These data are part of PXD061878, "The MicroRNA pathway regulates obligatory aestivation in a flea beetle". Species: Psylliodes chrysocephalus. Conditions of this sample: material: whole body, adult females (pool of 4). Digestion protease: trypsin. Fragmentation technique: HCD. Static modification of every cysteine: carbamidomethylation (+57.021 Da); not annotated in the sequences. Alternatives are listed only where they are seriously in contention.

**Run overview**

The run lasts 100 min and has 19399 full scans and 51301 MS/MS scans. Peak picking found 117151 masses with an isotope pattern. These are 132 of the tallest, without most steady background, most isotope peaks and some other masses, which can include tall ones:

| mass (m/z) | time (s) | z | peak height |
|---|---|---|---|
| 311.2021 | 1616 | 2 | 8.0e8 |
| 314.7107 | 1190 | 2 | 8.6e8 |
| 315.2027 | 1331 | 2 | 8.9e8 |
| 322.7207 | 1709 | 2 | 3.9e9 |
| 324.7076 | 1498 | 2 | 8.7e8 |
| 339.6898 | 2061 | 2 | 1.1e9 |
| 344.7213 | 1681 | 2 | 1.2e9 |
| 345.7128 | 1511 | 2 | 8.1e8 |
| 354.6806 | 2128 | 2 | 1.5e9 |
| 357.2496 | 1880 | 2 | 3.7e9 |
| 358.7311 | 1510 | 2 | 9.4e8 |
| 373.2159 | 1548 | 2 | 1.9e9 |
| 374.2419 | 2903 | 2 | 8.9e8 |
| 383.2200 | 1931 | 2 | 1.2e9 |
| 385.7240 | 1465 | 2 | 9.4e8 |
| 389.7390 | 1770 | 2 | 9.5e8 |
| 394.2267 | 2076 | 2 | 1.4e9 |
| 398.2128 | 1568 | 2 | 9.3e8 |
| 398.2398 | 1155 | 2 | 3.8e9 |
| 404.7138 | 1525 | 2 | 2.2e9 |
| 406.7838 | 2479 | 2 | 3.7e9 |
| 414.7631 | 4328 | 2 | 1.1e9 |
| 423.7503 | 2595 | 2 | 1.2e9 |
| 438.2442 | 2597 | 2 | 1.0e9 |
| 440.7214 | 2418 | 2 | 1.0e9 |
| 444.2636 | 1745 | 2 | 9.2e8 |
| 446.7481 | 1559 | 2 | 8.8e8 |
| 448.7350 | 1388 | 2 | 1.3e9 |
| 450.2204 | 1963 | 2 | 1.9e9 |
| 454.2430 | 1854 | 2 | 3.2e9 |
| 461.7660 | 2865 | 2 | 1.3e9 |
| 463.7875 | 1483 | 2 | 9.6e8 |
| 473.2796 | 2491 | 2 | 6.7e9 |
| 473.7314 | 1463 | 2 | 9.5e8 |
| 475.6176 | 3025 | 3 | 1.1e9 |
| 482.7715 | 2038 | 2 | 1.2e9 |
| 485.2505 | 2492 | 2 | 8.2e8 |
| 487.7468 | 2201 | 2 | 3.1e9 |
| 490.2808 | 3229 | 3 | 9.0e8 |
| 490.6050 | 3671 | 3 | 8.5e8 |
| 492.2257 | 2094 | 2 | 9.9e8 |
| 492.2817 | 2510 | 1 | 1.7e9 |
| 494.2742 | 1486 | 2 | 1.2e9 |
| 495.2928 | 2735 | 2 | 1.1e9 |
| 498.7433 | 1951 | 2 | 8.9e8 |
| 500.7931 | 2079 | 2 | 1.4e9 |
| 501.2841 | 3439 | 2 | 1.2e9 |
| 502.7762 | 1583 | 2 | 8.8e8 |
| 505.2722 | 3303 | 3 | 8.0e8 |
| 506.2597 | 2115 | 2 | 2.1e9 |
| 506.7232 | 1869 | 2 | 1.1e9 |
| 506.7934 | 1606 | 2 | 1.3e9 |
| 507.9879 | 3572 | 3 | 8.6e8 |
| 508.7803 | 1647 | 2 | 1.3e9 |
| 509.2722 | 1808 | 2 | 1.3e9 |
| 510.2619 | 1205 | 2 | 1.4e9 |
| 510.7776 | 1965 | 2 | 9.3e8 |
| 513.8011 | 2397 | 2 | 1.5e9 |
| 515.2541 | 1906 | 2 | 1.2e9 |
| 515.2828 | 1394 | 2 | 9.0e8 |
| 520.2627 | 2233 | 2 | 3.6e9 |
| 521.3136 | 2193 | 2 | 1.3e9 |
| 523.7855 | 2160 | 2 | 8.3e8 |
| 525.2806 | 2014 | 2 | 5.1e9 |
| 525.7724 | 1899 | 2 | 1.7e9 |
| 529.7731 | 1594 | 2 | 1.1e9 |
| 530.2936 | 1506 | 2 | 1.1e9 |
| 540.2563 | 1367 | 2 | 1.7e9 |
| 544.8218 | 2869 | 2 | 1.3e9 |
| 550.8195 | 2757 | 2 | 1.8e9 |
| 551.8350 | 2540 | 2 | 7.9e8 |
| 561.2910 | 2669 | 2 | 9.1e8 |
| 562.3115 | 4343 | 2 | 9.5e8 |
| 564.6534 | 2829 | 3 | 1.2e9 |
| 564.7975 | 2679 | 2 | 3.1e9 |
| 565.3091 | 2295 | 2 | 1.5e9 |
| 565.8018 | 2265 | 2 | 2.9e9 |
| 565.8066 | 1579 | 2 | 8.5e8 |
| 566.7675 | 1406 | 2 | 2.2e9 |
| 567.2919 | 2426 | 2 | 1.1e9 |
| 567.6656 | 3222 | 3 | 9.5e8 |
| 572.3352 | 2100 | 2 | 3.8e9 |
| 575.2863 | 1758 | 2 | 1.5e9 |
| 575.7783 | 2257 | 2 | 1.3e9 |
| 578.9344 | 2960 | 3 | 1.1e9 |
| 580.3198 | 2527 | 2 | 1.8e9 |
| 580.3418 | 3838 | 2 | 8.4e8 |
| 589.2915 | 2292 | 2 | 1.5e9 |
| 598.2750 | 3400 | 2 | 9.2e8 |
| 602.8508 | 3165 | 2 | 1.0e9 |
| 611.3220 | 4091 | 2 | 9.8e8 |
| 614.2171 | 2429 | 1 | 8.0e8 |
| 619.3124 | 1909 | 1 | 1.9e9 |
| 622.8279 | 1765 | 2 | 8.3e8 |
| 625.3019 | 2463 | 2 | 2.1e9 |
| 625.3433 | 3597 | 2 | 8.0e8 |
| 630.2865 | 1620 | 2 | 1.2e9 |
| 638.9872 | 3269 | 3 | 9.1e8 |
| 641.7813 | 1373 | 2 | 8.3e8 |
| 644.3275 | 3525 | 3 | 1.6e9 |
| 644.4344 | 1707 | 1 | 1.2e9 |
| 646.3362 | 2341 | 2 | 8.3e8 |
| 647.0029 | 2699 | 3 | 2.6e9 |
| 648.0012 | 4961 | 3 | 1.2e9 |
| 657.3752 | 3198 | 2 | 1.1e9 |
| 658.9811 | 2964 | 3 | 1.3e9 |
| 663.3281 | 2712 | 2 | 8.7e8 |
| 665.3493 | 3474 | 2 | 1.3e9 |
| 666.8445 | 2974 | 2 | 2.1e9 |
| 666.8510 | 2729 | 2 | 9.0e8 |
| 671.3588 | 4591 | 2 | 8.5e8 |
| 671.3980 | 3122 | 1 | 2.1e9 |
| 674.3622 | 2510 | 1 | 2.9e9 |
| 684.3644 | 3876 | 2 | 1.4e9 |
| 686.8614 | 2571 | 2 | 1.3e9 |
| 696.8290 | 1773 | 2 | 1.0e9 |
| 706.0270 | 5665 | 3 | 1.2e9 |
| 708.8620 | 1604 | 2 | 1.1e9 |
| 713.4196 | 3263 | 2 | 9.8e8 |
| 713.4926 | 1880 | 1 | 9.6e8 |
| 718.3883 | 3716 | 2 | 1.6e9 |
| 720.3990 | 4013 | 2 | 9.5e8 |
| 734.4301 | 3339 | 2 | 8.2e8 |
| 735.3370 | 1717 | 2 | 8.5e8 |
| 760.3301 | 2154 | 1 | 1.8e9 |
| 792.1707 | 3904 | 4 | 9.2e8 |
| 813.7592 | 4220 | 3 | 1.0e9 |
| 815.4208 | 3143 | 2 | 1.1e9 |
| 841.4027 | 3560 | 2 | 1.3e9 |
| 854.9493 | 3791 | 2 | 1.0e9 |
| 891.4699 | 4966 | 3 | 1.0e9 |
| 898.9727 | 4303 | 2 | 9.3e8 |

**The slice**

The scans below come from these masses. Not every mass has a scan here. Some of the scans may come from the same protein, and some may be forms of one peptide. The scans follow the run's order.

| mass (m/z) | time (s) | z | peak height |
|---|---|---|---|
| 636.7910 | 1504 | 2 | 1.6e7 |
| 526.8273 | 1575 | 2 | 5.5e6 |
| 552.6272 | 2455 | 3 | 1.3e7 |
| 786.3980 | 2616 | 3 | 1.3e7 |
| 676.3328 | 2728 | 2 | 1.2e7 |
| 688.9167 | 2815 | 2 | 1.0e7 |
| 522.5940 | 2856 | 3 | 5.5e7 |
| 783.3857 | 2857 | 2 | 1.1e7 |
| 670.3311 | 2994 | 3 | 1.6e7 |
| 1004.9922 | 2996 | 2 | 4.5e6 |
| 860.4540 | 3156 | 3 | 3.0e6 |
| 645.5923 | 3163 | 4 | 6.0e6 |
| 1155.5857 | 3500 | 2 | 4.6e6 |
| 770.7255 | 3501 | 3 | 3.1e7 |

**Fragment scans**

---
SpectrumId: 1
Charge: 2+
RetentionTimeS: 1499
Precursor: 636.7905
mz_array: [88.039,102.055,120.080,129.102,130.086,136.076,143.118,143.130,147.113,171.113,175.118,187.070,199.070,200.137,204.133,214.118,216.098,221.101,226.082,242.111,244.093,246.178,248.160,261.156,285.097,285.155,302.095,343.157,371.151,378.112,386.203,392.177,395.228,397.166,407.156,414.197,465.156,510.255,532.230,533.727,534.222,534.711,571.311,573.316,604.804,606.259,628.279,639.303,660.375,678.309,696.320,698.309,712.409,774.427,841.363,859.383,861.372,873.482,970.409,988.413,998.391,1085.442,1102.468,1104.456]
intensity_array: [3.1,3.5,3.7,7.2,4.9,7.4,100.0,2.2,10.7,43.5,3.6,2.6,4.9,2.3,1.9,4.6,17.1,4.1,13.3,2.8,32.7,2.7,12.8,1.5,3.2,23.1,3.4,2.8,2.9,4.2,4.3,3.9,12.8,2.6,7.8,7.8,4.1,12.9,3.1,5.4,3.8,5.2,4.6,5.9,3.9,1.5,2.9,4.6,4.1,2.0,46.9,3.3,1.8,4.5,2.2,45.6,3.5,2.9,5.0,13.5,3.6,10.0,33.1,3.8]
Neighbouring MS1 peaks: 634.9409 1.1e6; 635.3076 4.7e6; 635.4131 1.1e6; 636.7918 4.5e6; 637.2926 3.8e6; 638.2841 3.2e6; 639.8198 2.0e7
Rank 1: AVNEYGEDFTK
Posterior probability: 99%
Protein: Titin (PSYICH_LOCUS13344, A0A9P0D1M7)
Matched peaks: 143.118 = a2, 696.320 = y6, 859.383 = y7, 171.113 = b2, 1102.468 = y9, 244.093 = internal-NE, 285.155 = b3, 216.098 = internal-NE-CO, 226.082 = internal-NE-H2O, 510.255 = y4, 248.160 = y2, 395.228 = y3, 147.113 = y1, 1085.442 = y9-NH3, 414.197 = b4, 407.156 = internal-NEY, 136.076 = imm Y, 129.102 = y1-H2O, 970.409 = y8-H2O, 130.086 = y1-NH3, 639.303 = y5, 214.118 = internal-VN, 386.203 = a4, 120.080 = imm F, 102.055 = imm E, 302.095 = internal-GED, 88.039 = imm D, 628.279 = prec-NH3²⁺, 187.070 = internal-GE, 678.309 = y6-H2O

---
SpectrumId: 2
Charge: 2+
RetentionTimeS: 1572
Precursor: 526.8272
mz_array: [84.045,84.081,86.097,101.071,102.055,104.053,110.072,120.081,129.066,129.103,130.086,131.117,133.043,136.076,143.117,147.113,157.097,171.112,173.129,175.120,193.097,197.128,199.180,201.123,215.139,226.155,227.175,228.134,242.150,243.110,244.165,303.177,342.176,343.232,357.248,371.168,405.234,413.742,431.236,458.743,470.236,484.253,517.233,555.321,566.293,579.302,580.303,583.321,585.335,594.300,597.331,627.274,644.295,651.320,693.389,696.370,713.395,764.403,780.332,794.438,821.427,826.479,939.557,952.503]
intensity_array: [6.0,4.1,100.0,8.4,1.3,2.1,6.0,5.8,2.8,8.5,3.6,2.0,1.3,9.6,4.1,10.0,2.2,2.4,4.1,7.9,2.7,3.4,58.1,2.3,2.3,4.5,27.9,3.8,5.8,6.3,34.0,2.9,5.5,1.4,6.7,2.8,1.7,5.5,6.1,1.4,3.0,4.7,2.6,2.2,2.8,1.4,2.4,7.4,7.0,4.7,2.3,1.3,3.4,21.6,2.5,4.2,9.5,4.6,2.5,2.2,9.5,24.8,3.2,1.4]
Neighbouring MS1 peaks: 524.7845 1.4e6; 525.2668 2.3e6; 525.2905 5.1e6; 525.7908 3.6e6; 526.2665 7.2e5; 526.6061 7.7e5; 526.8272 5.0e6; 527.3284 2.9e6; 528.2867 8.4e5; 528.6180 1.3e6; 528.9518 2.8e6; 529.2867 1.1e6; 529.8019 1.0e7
Rank 1: IILQNQVPK
Posterior probability: 99%
Protein: Titin (PSYICH_LOCUS13344, A0A9P0D1M7)
Matched peaks: 86.097 = imm L/I, 199.180 = a2, 244.165 = y2, 227.175 = b2, 826.479 = y7, 147.113 = y1, 713.395 = y6, 129.103 = y1-H2O, 101.071 = imm Q, 585.335 = y5, 243.110 = internal-QN, 84.045 = imm Q-NH3, 242.150 = internal-LQ, 342.176 = internal-NQV, 413.742 = y7²⁺, 484.253 = internal-LQNQ, 226.155 = y2-H2O, 696.370 = y6-NH3, 84.081 = imm K-NH3, 228.134 = internal-QV, 130.086 = y1-NH3, 197.128 = internal-VP, 939.557 = y8, 470.236 = internal-QNQV, 371.168 = internal-QNQ, 693.389 = b6-NH3, 343.232 = y3

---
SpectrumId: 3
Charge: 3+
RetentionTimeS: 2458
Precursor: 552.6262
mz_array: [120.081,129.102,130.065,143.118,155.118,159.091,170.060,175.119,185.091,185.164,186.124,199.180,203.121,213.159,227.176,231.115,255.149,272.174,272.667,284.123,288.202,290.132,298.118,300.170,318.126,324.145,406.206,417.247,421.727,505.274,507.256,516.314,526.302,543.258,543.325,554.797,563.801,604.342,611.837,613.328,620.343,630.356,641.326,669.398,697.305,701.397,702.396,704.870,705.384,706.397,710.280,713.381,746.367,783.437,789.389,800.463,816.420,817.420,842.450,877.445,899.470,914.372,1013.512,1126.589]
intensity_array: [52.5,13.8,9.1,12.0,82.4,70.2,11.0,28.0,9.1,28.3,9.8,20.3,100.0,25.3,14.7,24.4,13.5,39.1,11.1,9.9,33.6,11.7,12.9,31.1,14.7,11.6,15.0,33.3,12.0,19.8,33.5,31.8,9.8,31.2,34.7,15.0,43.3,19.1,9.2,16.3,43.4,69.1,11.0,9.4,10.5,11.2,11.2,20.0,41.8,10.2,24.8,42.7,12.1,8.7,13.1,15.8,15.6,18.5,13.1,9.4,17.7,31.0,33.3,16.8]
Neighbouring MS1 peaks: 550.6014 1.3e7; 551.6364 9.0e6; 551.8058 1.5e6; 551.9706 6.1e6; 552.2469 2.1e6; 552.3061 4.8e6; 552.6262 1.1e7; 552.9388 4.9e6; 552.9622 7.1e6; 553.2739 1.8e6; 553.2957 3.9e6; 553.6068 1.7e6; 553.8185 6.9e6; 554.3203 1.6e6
Rank 1: VMWLINGHTVVSGSR
Posterior probability: 99%
Protein: Titin (PSYICH_LOCUS13344, A0A9P0D1M7)
Matched peaks: 203.121 = a2, 159.091 = imm W, 620.343 = y12²⁺, 563.801 = y11²⁺, 713.381 = y13²⁺, 705.384 = y7, 272.174 = internal-WL-CO, 507.256 = y10²⁺, 1013.512 = y10, 300.170 = internal-WL, 175.119 = y1, 231.115 = b2, 199.180 = internal-LI-CO, 704.870 = y13-NH3²⁺, 505.274 = y5, 604.342 = y6, 899.470 = y9, 1126.589 = y11, 554.797 = y11-H2O²⁺, 406.206 = y4, 227.176 = internal-LI, 318.126 = internal-MW, 842.450 = y8, 421.727 = y8²⁺, 290.132 = internal-MW-CO, 611.837 = y12-NH3²⁺

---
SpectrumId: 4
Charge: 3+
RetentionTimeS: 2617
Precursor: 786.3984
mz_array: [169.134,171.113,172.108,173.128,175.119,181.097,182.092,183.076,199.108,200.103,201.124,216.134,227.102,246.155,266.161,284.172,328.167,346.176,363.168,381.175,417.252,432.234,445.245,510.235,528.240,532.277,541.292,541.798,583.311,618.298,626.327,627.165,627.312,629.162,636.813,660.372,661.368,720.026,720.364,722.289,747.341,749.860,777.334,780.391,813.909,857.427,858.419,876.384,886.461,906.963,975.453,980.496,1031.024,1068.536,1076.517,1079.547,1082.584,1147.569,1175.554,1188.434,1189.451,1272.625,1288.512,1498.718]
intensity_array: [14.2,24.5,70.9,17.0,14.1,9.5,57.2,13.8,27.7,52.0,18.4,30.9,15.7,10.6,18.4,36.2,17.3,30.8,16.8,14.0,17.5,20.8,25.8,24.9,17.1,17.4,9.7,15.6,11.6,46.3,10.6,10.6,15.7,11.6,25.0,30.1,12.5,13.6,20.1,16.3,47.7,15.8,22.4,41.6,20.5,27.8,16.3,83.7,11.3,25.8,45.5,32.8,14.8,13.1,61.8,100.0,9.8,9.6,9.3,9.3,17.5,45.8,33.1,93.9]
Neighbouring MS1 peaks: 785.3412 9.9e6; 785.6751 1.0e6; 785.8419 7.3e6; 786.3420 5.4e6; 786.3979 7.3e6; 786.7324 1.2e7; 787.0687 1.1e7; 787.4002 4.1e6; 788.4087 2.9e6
Rank 1: QAPTFVSKPEPVTVEEGEWAR
Posterior probability: 99%
Protein: Titin (PSYICH_LOCUS13344, A0A9P0D1M7)
Matched peaks: 1079.547 = y19²⁺, 1498.718 = y13, 876.384 = y7, 172.108 = a2, 182.092 = b2-H2O, 200.103 = b2, 747.341 = y6, 618.298 = y5, 1272.625 = y11, 975.453 = y8, 780.391 = prec-H2O³⁺, 980.496 = y17²⁺, 216.134 = internal-SK, 346.176 = internal-PTF, 660.372 = internal-PTFVSK, 857.427 = y15²⁺, 199.108 = internal-PT, 906.963 = y16²⁺, 445.245 = internal-PTFV, 636.813 = y11²⁺, 171.113 = internal-PT-CO, 432.234 = y3, 813.909 = y14²⁺, 201.124 = internal-VT, 532.277 = internal-PTFVS, 328.167 = internal-PTF-H2O, 528.240 = b5-NH3, 173.128 = internal-VT-CO, 749.860 = y13²⁺, 227.102 = internal-PE, 627.312 = b6-NH3, 1031.024 = y18²⁺, 175.119 = y1, 381.175 = b4-NH3, 183.076 = b2-NH3, 1068.536 = b10-NH3, 246.155 = y2, 626.327 = b6-H2O, 181.097 = internal-PT-H2O, 1175.554 = y10

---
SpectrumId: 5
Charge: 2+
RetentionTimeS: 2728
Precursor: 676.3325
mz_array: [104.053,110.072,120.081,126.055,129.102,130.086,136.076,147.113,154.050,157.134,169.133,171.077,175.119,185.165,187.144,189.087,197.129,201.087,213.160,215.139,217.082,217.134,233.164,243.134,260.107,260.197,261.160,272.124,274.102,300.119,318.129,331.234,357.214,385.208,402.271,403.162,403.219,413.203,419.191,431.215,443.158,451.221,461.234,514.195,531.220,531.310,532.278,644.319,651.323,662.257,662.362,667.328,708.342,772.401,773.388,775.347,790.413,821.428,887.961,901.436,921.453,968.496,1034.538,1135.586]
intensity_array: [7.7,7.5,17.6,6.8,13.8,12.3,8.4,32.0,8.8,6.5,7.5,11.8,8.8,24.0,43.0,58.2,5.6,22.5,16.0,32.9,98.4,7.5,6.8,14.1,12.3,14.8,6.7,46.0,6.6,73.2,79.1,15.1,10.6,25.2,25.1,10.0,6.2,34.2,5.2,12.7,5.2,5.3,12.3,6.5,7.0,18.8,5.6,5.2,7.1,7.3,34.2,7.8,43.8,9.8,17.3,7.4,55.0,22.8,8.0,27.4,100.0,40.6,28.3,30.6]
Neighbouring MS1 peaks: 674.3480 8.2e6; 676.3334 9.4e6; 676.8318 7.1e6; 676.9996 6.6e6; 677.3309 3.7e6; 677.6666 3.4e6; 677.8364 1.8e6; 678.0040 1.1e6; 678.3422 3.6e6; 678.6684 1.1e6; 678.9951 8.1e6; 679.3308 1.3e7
Rank 1: SETLMQMEAAIK
Posterior probability: 99%
Protein: Titin (PSYICH_LOCUS13344, A0A9P0D1M7)
Matched peaks: 921.453 = y8, 217.082 = b2, 318.129 = b3, 300.119 = b3-H2O, 189.087 = a2, 790.413 = y7, 272.124 = internal-EAA, 187.144 = internal-TL-CO, 413.203 = b4-H2O, 215.139 = internal-TL, 147.113 = y1, 1135.586 = y10, 1034.538 = y9, 385.208 = internal-EAAI, 402.271 = y4, 201.087 = internal-EA, 531.310 = y5, 773.388 = y7-NH3, 331.234 = y3, 260.197 = y2, 129.102 = y1-H2O, 431.215 = b4, 130.086 = y1-NH3, 260.107 = internal-MQ, 461.234 = y8²⁺, 403.162 = internal-MEAA, 772.401 = y7-H2O, 667.328 = prec-H2O²⁺, 104.053 = imm M, 403.219 = a4, 197.129 = internal-TL-H2O

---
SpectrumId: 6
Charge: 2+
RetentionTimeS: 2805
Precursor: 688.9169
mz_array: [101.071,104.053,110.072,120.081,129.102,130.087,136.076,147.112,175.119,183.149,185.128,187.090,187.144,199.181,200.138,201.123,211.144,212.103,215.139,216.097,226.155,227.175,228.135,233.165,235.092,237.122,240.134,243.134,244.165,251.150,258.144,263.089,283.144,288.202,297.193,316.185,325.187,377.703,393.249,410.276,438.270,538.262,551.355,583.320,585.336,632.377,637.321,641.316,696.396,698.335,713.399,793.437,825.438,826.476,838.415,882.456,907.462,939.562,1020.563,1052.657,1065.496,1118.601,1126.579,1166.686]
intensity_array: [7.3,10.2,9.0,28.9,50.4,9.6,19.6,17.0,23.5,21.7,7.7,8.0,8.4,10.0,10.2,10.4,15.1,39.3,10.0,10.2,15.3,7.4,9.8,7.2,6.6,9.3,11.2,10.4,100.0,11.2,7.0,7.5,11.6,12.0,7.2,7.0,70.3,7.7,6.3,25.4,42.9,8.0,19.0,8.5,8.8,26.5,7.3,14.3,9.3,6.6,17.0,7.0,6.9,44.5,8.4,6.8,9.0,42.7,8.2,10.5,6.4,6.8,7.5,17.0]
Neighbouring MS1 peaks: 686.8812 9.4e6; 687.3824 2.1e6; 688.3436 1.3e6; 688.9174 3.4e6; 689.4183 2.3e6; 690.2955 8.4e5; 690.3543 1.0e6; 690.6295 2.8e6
Against scan 2, the neutral mass is about 324.18 Da heavier. The peaks in common include that scan's y1, y2, y5, y6, y7 and y8. Shifted by that mass: that scan's b2 to 551.355 (b5 here).
Rank 1: LPNIILQNQVPK
Posterior probability: 99%
Protein: Titin (PSYICH_LOCUS13344, A0A9P0D1M7)
Matched peaks: 244.165 = y2, 325.187 = b3, 129.102 = y1-H2O, 826.476 = y7, 438.270 = b4, 939.562 = y8, 212.103 = internal-PN, 632.377 = y11²⁺, 410.276 = a4, 183.149 = a2, 551.355 = b5, 713.399 = y6, 147.112 = y1, 1166.686 = y10, 226.155 = y2-H2O, 211.144 = b2, 200.138 = internal-NI-CO, 199.181 = internal-II-CO, 228.135 = internal-NI, 130.087 = y1-NH3, 585.336 = y5, 227.175 = internal-II, 101.071 = imm Q, 297.193 = a3

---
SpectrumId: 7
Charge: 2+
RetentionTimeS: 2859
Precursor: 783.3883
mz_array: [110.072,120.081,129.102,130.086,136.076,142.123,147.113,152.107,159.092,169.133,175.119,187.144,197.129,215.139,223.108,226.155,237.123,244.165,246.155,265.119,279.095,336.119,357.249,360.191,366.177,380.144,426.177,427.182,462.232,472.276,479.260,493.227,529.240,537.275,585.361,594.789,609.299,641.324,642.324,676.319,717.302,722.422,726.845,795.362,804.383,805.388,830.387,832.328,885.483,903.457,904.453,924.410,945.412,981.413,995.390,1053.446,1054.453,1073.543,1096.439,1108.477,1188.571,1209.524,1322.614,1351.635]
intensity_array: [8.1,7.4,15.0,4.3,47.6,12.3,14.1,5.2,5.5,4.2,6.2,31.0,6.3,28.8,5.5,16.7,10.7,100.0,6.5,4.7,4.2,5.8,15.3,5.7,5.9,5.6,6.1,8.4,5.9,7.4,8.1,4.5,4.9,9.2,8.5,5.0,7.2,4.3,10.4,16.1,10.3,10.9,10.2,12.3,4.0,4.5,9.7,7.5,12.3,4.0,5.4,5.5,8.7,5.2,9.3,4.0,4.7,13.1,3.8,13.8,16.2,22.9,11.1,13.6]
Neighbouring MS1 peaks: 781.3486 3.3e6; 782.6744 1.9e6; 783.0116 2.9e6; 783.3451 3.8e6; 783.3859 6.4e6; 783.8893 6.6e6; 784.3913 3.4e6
Rank 1: LTYDGMYHLDIPK
Posterior probability: 99%
Protein: Titin (PSYICH_LOCUS13344, A0A9P0D1M7)
Matched peaks: 244.165 = y2, 136.076 = imm Y, 187.144 = a2, 215.139 = b2, 1209.524 = b10, 226.155 = y2-H2O, 1188.571 = y10, 676.319 = y11²⁺, 357.249 = y3, 129.102 = y1-H2O, 147.113 = y1, 1351.635 = y11, 1073.543 = y9, 885.483 = y7, 1322.614 = b11, 722.422 = y6, 237.123 = internal-TY-CO, 726.845 = y12²⁺, 537.275 = y9²⁺, 585.361 = y5, 110.072 = imm H, 479.260 = internal-HLDI, 472.276 = y4, 197.129 = b2-H2O, 366.177 = internal-HLD, 336.119 = internal-YDG, 360.191 = b3-H2O, 380.144 = internal-TYD, 981.413 = b8, 594.789 = y10²⁺, 529.240 = internal-YHLD, 265.119 = internal-TY, 493.227 = b4, 130.086 = y1-NH3, 279.095 = internal-YD

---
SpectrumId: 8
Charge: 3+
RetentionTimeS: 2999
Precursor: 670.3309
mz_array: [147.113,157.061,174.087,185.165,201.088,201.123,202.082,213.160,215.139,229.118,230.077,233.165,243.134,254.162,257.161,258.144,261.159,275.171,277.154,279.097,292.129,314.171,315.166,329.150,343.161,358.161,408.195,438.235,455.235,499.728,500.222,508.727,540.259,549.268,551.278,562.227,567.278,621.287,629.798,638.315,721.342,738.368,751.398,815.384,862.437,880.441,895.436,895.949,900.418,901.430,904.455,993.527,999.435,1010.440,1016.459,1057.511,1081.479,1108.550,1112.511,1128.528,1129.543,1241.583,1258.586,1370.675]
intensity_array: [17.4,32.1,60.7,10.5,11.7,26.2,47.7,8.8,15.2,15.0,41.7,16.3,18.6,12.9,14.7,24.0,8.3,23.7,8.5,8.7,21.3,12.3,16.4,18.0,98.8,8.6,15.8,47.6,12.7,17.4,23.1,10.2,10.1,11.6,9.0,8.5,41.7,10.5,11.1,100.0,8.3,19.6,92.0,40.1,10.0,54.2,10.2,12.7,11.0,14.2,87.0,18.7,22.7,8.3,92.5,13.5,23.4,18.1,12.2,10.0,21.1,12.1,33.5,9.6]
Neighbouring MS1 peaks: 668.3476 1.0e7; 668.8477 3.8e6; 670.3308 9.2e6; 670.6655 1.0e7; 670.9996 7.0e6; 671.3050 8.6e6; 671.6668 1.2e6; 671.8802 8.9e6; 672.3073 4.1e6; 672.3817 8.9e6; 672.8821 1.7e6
Rank 1: NSPRPWYDLELAEYQK
Posterior probability: 99%
Protein: Titin (PSYICH_LOCUS13344, A0A9P0D1M7)
Matched peaks: 638.315 = y5, 1016.459 = b8, 751.398 = y6, 904.455 = y14²⁺, 174.087 = a2, 880.441 = y7, 202.082 = b2, 438.235 = y3, 567.278 = y4, 815.384 = internal-PRPWYD, 1258.586 = b10, 201.123 = internal-DL-CO, 258.144 = y2-NH3, 275.171 = y2, 500.222 = b8-NH3²⁺, 999.435 = b8-NH3, 292.129 = internal-YQ, 1129.543 = b9, 738.368 = b6, 993.527 = y8, 243.134 = internal-LE, 1108.550 = y9, 147.113 = y1, 499.728 = b8-H2O²⁺, 215.139 = internal-LE-CO, 229.118 = internal-DL, 257.161 = y2-H2O, 901.430 = b7, 254.162 = internal-PR, 895.949 = y14-NH3²⁺, 455.235 = b4, 314.171 = internal-ELA, 1112.511 = b9-NH3, 201.088 = internal-AE, 549.268 = y4-H2O, 629.798 = b10²⁺, 621.287 = y5-NH3, 862.437 = y7-H2O, 279.097 = internal-YD, 358.161 = internal-DLE, 562.227 = internal-PWYD, 721.342 = b6-NH3

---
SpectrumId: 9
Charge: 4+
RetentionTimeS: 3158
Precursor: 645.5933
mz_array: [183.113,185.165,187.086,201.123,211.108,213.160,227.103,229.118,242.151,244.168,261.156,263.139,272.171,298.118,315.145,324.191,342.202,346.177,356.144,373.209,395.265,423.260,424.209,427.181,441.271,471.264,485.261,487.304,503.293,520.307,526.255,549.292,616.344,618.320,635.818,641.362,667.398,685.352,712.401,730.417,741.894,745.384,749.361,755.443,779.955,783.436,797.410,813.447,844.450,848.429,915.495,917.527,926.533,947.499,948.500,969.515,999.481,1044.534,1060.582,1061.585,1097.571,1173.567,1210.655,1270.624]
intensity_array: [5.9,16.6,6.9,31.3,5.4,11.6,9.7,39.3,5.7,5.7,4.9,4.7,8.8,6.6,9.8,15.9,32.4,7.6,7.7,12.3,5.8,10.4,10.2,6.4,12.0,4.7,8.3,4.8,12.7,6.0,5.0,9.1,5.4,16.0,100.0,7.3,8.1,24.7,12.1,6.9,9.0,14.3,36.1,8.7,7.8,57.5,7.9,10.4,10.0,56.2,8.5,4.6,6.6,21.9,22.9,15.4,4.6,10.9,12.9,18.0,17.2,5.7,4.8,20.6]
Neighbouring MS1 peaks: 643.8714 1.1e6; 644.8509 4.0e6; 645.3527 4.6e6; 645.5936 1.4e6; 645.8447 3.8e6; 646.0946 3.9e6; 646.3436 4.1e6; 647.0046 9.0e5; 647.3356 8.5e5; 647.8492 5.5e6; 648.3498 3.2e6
Rank 1: IRELEAAWQIVPEEAVEESKPR
Posterior probability: 99%
Protein: Titin (PSYICH_LOCUS13344, A0A9P0D1M7)
Matched peaks: 635.818 = y11²⁺, 783.436 = b7, 229.118 = internal-VE, 201.123 = internal-VE-CO, 685.352 = y12²⁺, 1270.624 = y11, 1097.571 = b9, 185.165 = internal-IV-CO, 969.515 = b8, 745.384 = y6, 712.401 = b6, 213.160 = internal-IV, 1044.534 = y9, 424.209 = y11³⁺, 844.450 = y7, 315.145 = internal-WQ, 227.103 = internal-PE, 549.292 = b9²⁺, 741.894 = y13²⁺, 272.171 = y2, 755.443 = a7, 915.495 = y8, 485.261 = b8²⁺, 797.410 = y14-NH3²⁺, 356.144 = internal-PEE, 641.362 = b5, 427.181 = internal-PEEA, 242.151 = internal-QI, 1173.567 = y10, 211.108 = internal-VE-H2O, 616.344 = y5, 526.255 = internal-PEEAV, 1210.655 = b10, 487.304 = y4

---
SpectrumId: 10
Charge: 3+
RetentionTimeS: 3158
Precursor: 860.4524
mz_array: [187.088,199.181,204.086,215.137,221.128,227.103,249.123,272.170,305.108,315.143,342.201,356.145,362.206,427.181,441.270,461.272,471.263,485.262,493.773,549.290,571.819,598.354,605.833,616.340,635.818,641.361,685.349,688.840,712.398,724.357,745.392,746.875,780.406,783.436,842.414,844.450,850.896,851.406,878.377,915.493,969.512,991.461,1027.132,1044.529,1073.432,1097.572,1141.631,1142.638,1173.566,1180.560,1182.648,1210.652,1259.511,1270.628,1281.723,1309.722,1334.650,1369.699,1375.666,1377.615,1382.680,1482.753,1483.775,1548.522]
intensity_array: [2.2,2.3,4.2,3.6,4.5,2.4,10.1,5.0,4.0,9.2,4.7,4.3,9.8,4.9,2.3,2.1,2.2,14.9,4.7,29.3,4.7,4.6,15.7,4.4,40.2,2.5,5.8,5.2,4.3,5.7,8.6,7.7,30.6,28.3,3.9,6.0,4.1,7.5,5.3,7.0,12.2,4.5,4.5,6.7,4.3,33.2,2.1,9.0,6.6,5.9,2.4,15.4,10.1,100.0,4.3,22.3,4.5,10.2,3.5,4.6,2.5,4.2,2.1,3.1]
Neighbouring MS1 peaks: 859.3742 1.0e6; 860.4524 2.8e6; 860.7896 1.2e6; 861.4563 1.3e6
Same neutral mass as scan 9, in a different charge state and at about the same time. The peaks in common include scan 9's y6, y7, y8, y9, y10, y11, y11²⁺ and y12²⁺.
Rank 1: IRELEAAWQIVPEEAVEESKPR
Posterior probability: 99%
Protein: Titin (PSYICH_LOCUS13344, A0A9P0D1M7)
Matched peaks: 1270.628 = y11, 635.818 = y11²⁺, 1097.572 = b9, 549.290 = b9²⁺, 783.436 = b7, 1309.722 = b11, 605.833 = b10²⁺, 1210.652 = b10, 485.262 = b8²⁺, 969.512 = b8, 1369.699 = y12, 315.143 = internal-WQ, 745.392 = y6, 915.493 = y8, 1044.529 = y9, 1173.566 = y10, 844.450 = y7, 685.349 = y12²⁺, 272.170 = y2, 427.181 = internal-PEEA, 616.340 = y5, 1281.723 = a11, 712.398 = b6, 356.145 = internal-PEE, 641.361 = b5, 227.103 = internal-PE

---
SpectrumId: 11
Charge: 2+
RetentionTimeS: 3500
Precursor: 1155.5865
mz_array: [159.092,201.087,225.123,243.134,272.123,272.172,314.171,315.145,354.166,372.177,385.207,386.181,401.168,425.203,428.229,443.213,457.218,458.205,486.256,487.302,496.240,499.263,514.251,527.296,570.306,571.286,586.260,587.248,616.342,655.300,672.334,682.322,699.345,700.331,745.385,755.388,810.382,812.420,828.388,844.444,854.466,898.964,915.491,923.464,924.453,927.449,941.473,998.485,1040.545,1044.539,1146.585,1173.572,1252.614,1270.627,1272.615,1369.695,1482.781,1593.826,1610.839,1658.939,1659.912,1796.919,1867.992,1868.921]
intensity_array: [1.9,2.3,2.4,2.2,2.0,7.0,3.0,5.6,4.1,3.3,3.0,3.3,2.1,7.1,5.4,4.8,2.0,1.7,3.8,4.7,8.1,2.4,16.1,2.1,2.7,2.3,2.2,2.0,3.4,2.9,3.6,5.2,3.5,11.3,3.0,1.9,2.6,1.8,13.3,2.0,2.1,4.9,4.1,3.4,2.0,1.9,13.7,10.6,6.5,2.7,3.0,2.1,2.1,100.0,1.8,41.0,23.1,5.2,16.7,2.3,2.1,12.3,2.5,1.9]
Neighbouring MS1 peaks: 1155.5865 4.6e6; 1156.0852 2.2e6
Against scan 10, this peptide measures about 269.18 Da lighter. The peaks in common include that scan's y2, y5, y6, y8, y9, y10, y11 and y12. Shifted by that mass: that scan's b5 to 372.177 (b3 here), b6 to 443.213 (b4 here), b7 to 514.251 (b5 here), b8 to 700.331 (b6 here), b9 to 828.388 (b7 here).
Rank 1: ELEAAWQIVPEEAVEESKPR
Posterior probability: 99%
Protein: Titin (PSYICH_LOCUS13344, A0A9P0D1M7)
Matched peaks: 1270.627 = y11, 1369.695 = y12, 1482.781 = y13, 1610.839 = y14, 514.251 = b5, 941.473 = b8, 828.388 = b7, 1796.919 = y15, 700.331 = b6, 496.240 = b5-H2O, 425.203 = b4-H2O, 272.172 = y2, 1040.545 = b9, 315.145 = internal-WQ, 428.229 = internal-WQI, 682.322 = b6-H2O, 1593.826 = y14-NH3, 898.964 = y15²⁺, 443.213 = b4, 487.302 = y4, 354.166 = b3-H2O, 915.491 = y8, 486.256 = a5, 672.334 = a6, 923.464 = b8-H2O, 616.342 = y5, 386.181 = internal-AWQ, 372.177 = b3, 385.207 = internal-LEAA, 745.385 = y6, 314.171 = internal-LEA, 1146.585 = prec-H2O²⁺, 1044.539 = y9, 810.382 = b7-H2O, 499.263 = internal-AWQI, 225.123 = b2-H2O, 201.087 = internal-EA, 243.134 = b2, 1173.572 = y10, 527.296 = internal-WQIV, 1252.614 = y11-H2O, 457.218 = internal-AAWQ, 272.123 = internal-EAA, 924.453 = b8-NH3, 159.092 = imm W, 458.205 = internal-EAAW

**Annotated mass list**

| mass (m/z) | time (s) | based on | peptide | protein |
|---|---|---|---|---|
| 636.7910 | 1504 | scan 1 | AVNEYGEDFTK | Titin (A0A9P0D1M7) |
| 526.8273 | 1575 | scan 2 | IILQNQVPK | Titin (A0A9P0D1M7) |
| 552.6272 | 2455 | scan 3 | VMWLINGHTVVSGSR | Titin (A0A9P0D1M7) |
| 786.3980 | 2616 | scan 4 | QAPTFVSKPEPVTVEEGEWAR | Titin (A0A9P0D1M7) |
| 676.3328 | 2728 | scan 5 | SETLMQMEAAIK | Titin (A0A9P0D1M7) |
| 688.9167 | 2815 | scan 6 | LPNIILQNQVPK | Titin (A0A9P0D1M7) |
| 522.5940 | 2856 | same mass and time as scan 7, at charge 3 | LTYDGMYHLDIPK | Titin (A0A9P0D1M7) |
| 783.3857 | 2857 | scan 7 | LTYDGMYHLDIPK | Titin (A0A9P0D1M7) |
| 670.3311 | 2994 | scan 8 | NSPRPWYDLELAEYQK | Titin (A0A9P0D1M7) |
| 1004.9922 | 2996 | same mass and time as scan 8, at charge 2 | NSPRPWYDLELAEYQK | Titin (A0A9P0D1M7) |
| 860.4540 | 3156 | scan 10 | IRELEAAWQIVPEEAVEESKPR | Titin (A0A9P0D1M7) |
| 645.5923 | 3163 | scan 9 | IRELEAAWQIVPEEAVEESKPR | Titin (A0A9P0D1M7) |
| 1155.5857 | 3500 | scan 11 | ELEAAWQIVPEEAVEESKPR | Titin (A0A9P0D1M7) |
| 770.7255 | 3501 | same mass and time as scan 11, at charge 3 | ELEAAWQIVPEEAVEESKPR | Titin (A0A9P0D1M7) |

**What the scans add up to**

- Scans 1, 2, 3, 4, 5, 6, 7, 8, 9, 10 and 11: 10 peptides of Titin (PSYICH_LOCUS13344, A0A9P0D1M7). These scans cover residues 3867-3877, 3885-3896, 3901-3912, 4048-4090, 4103-4117, 4120-4132 and 4173-4188 of its 4818 residues.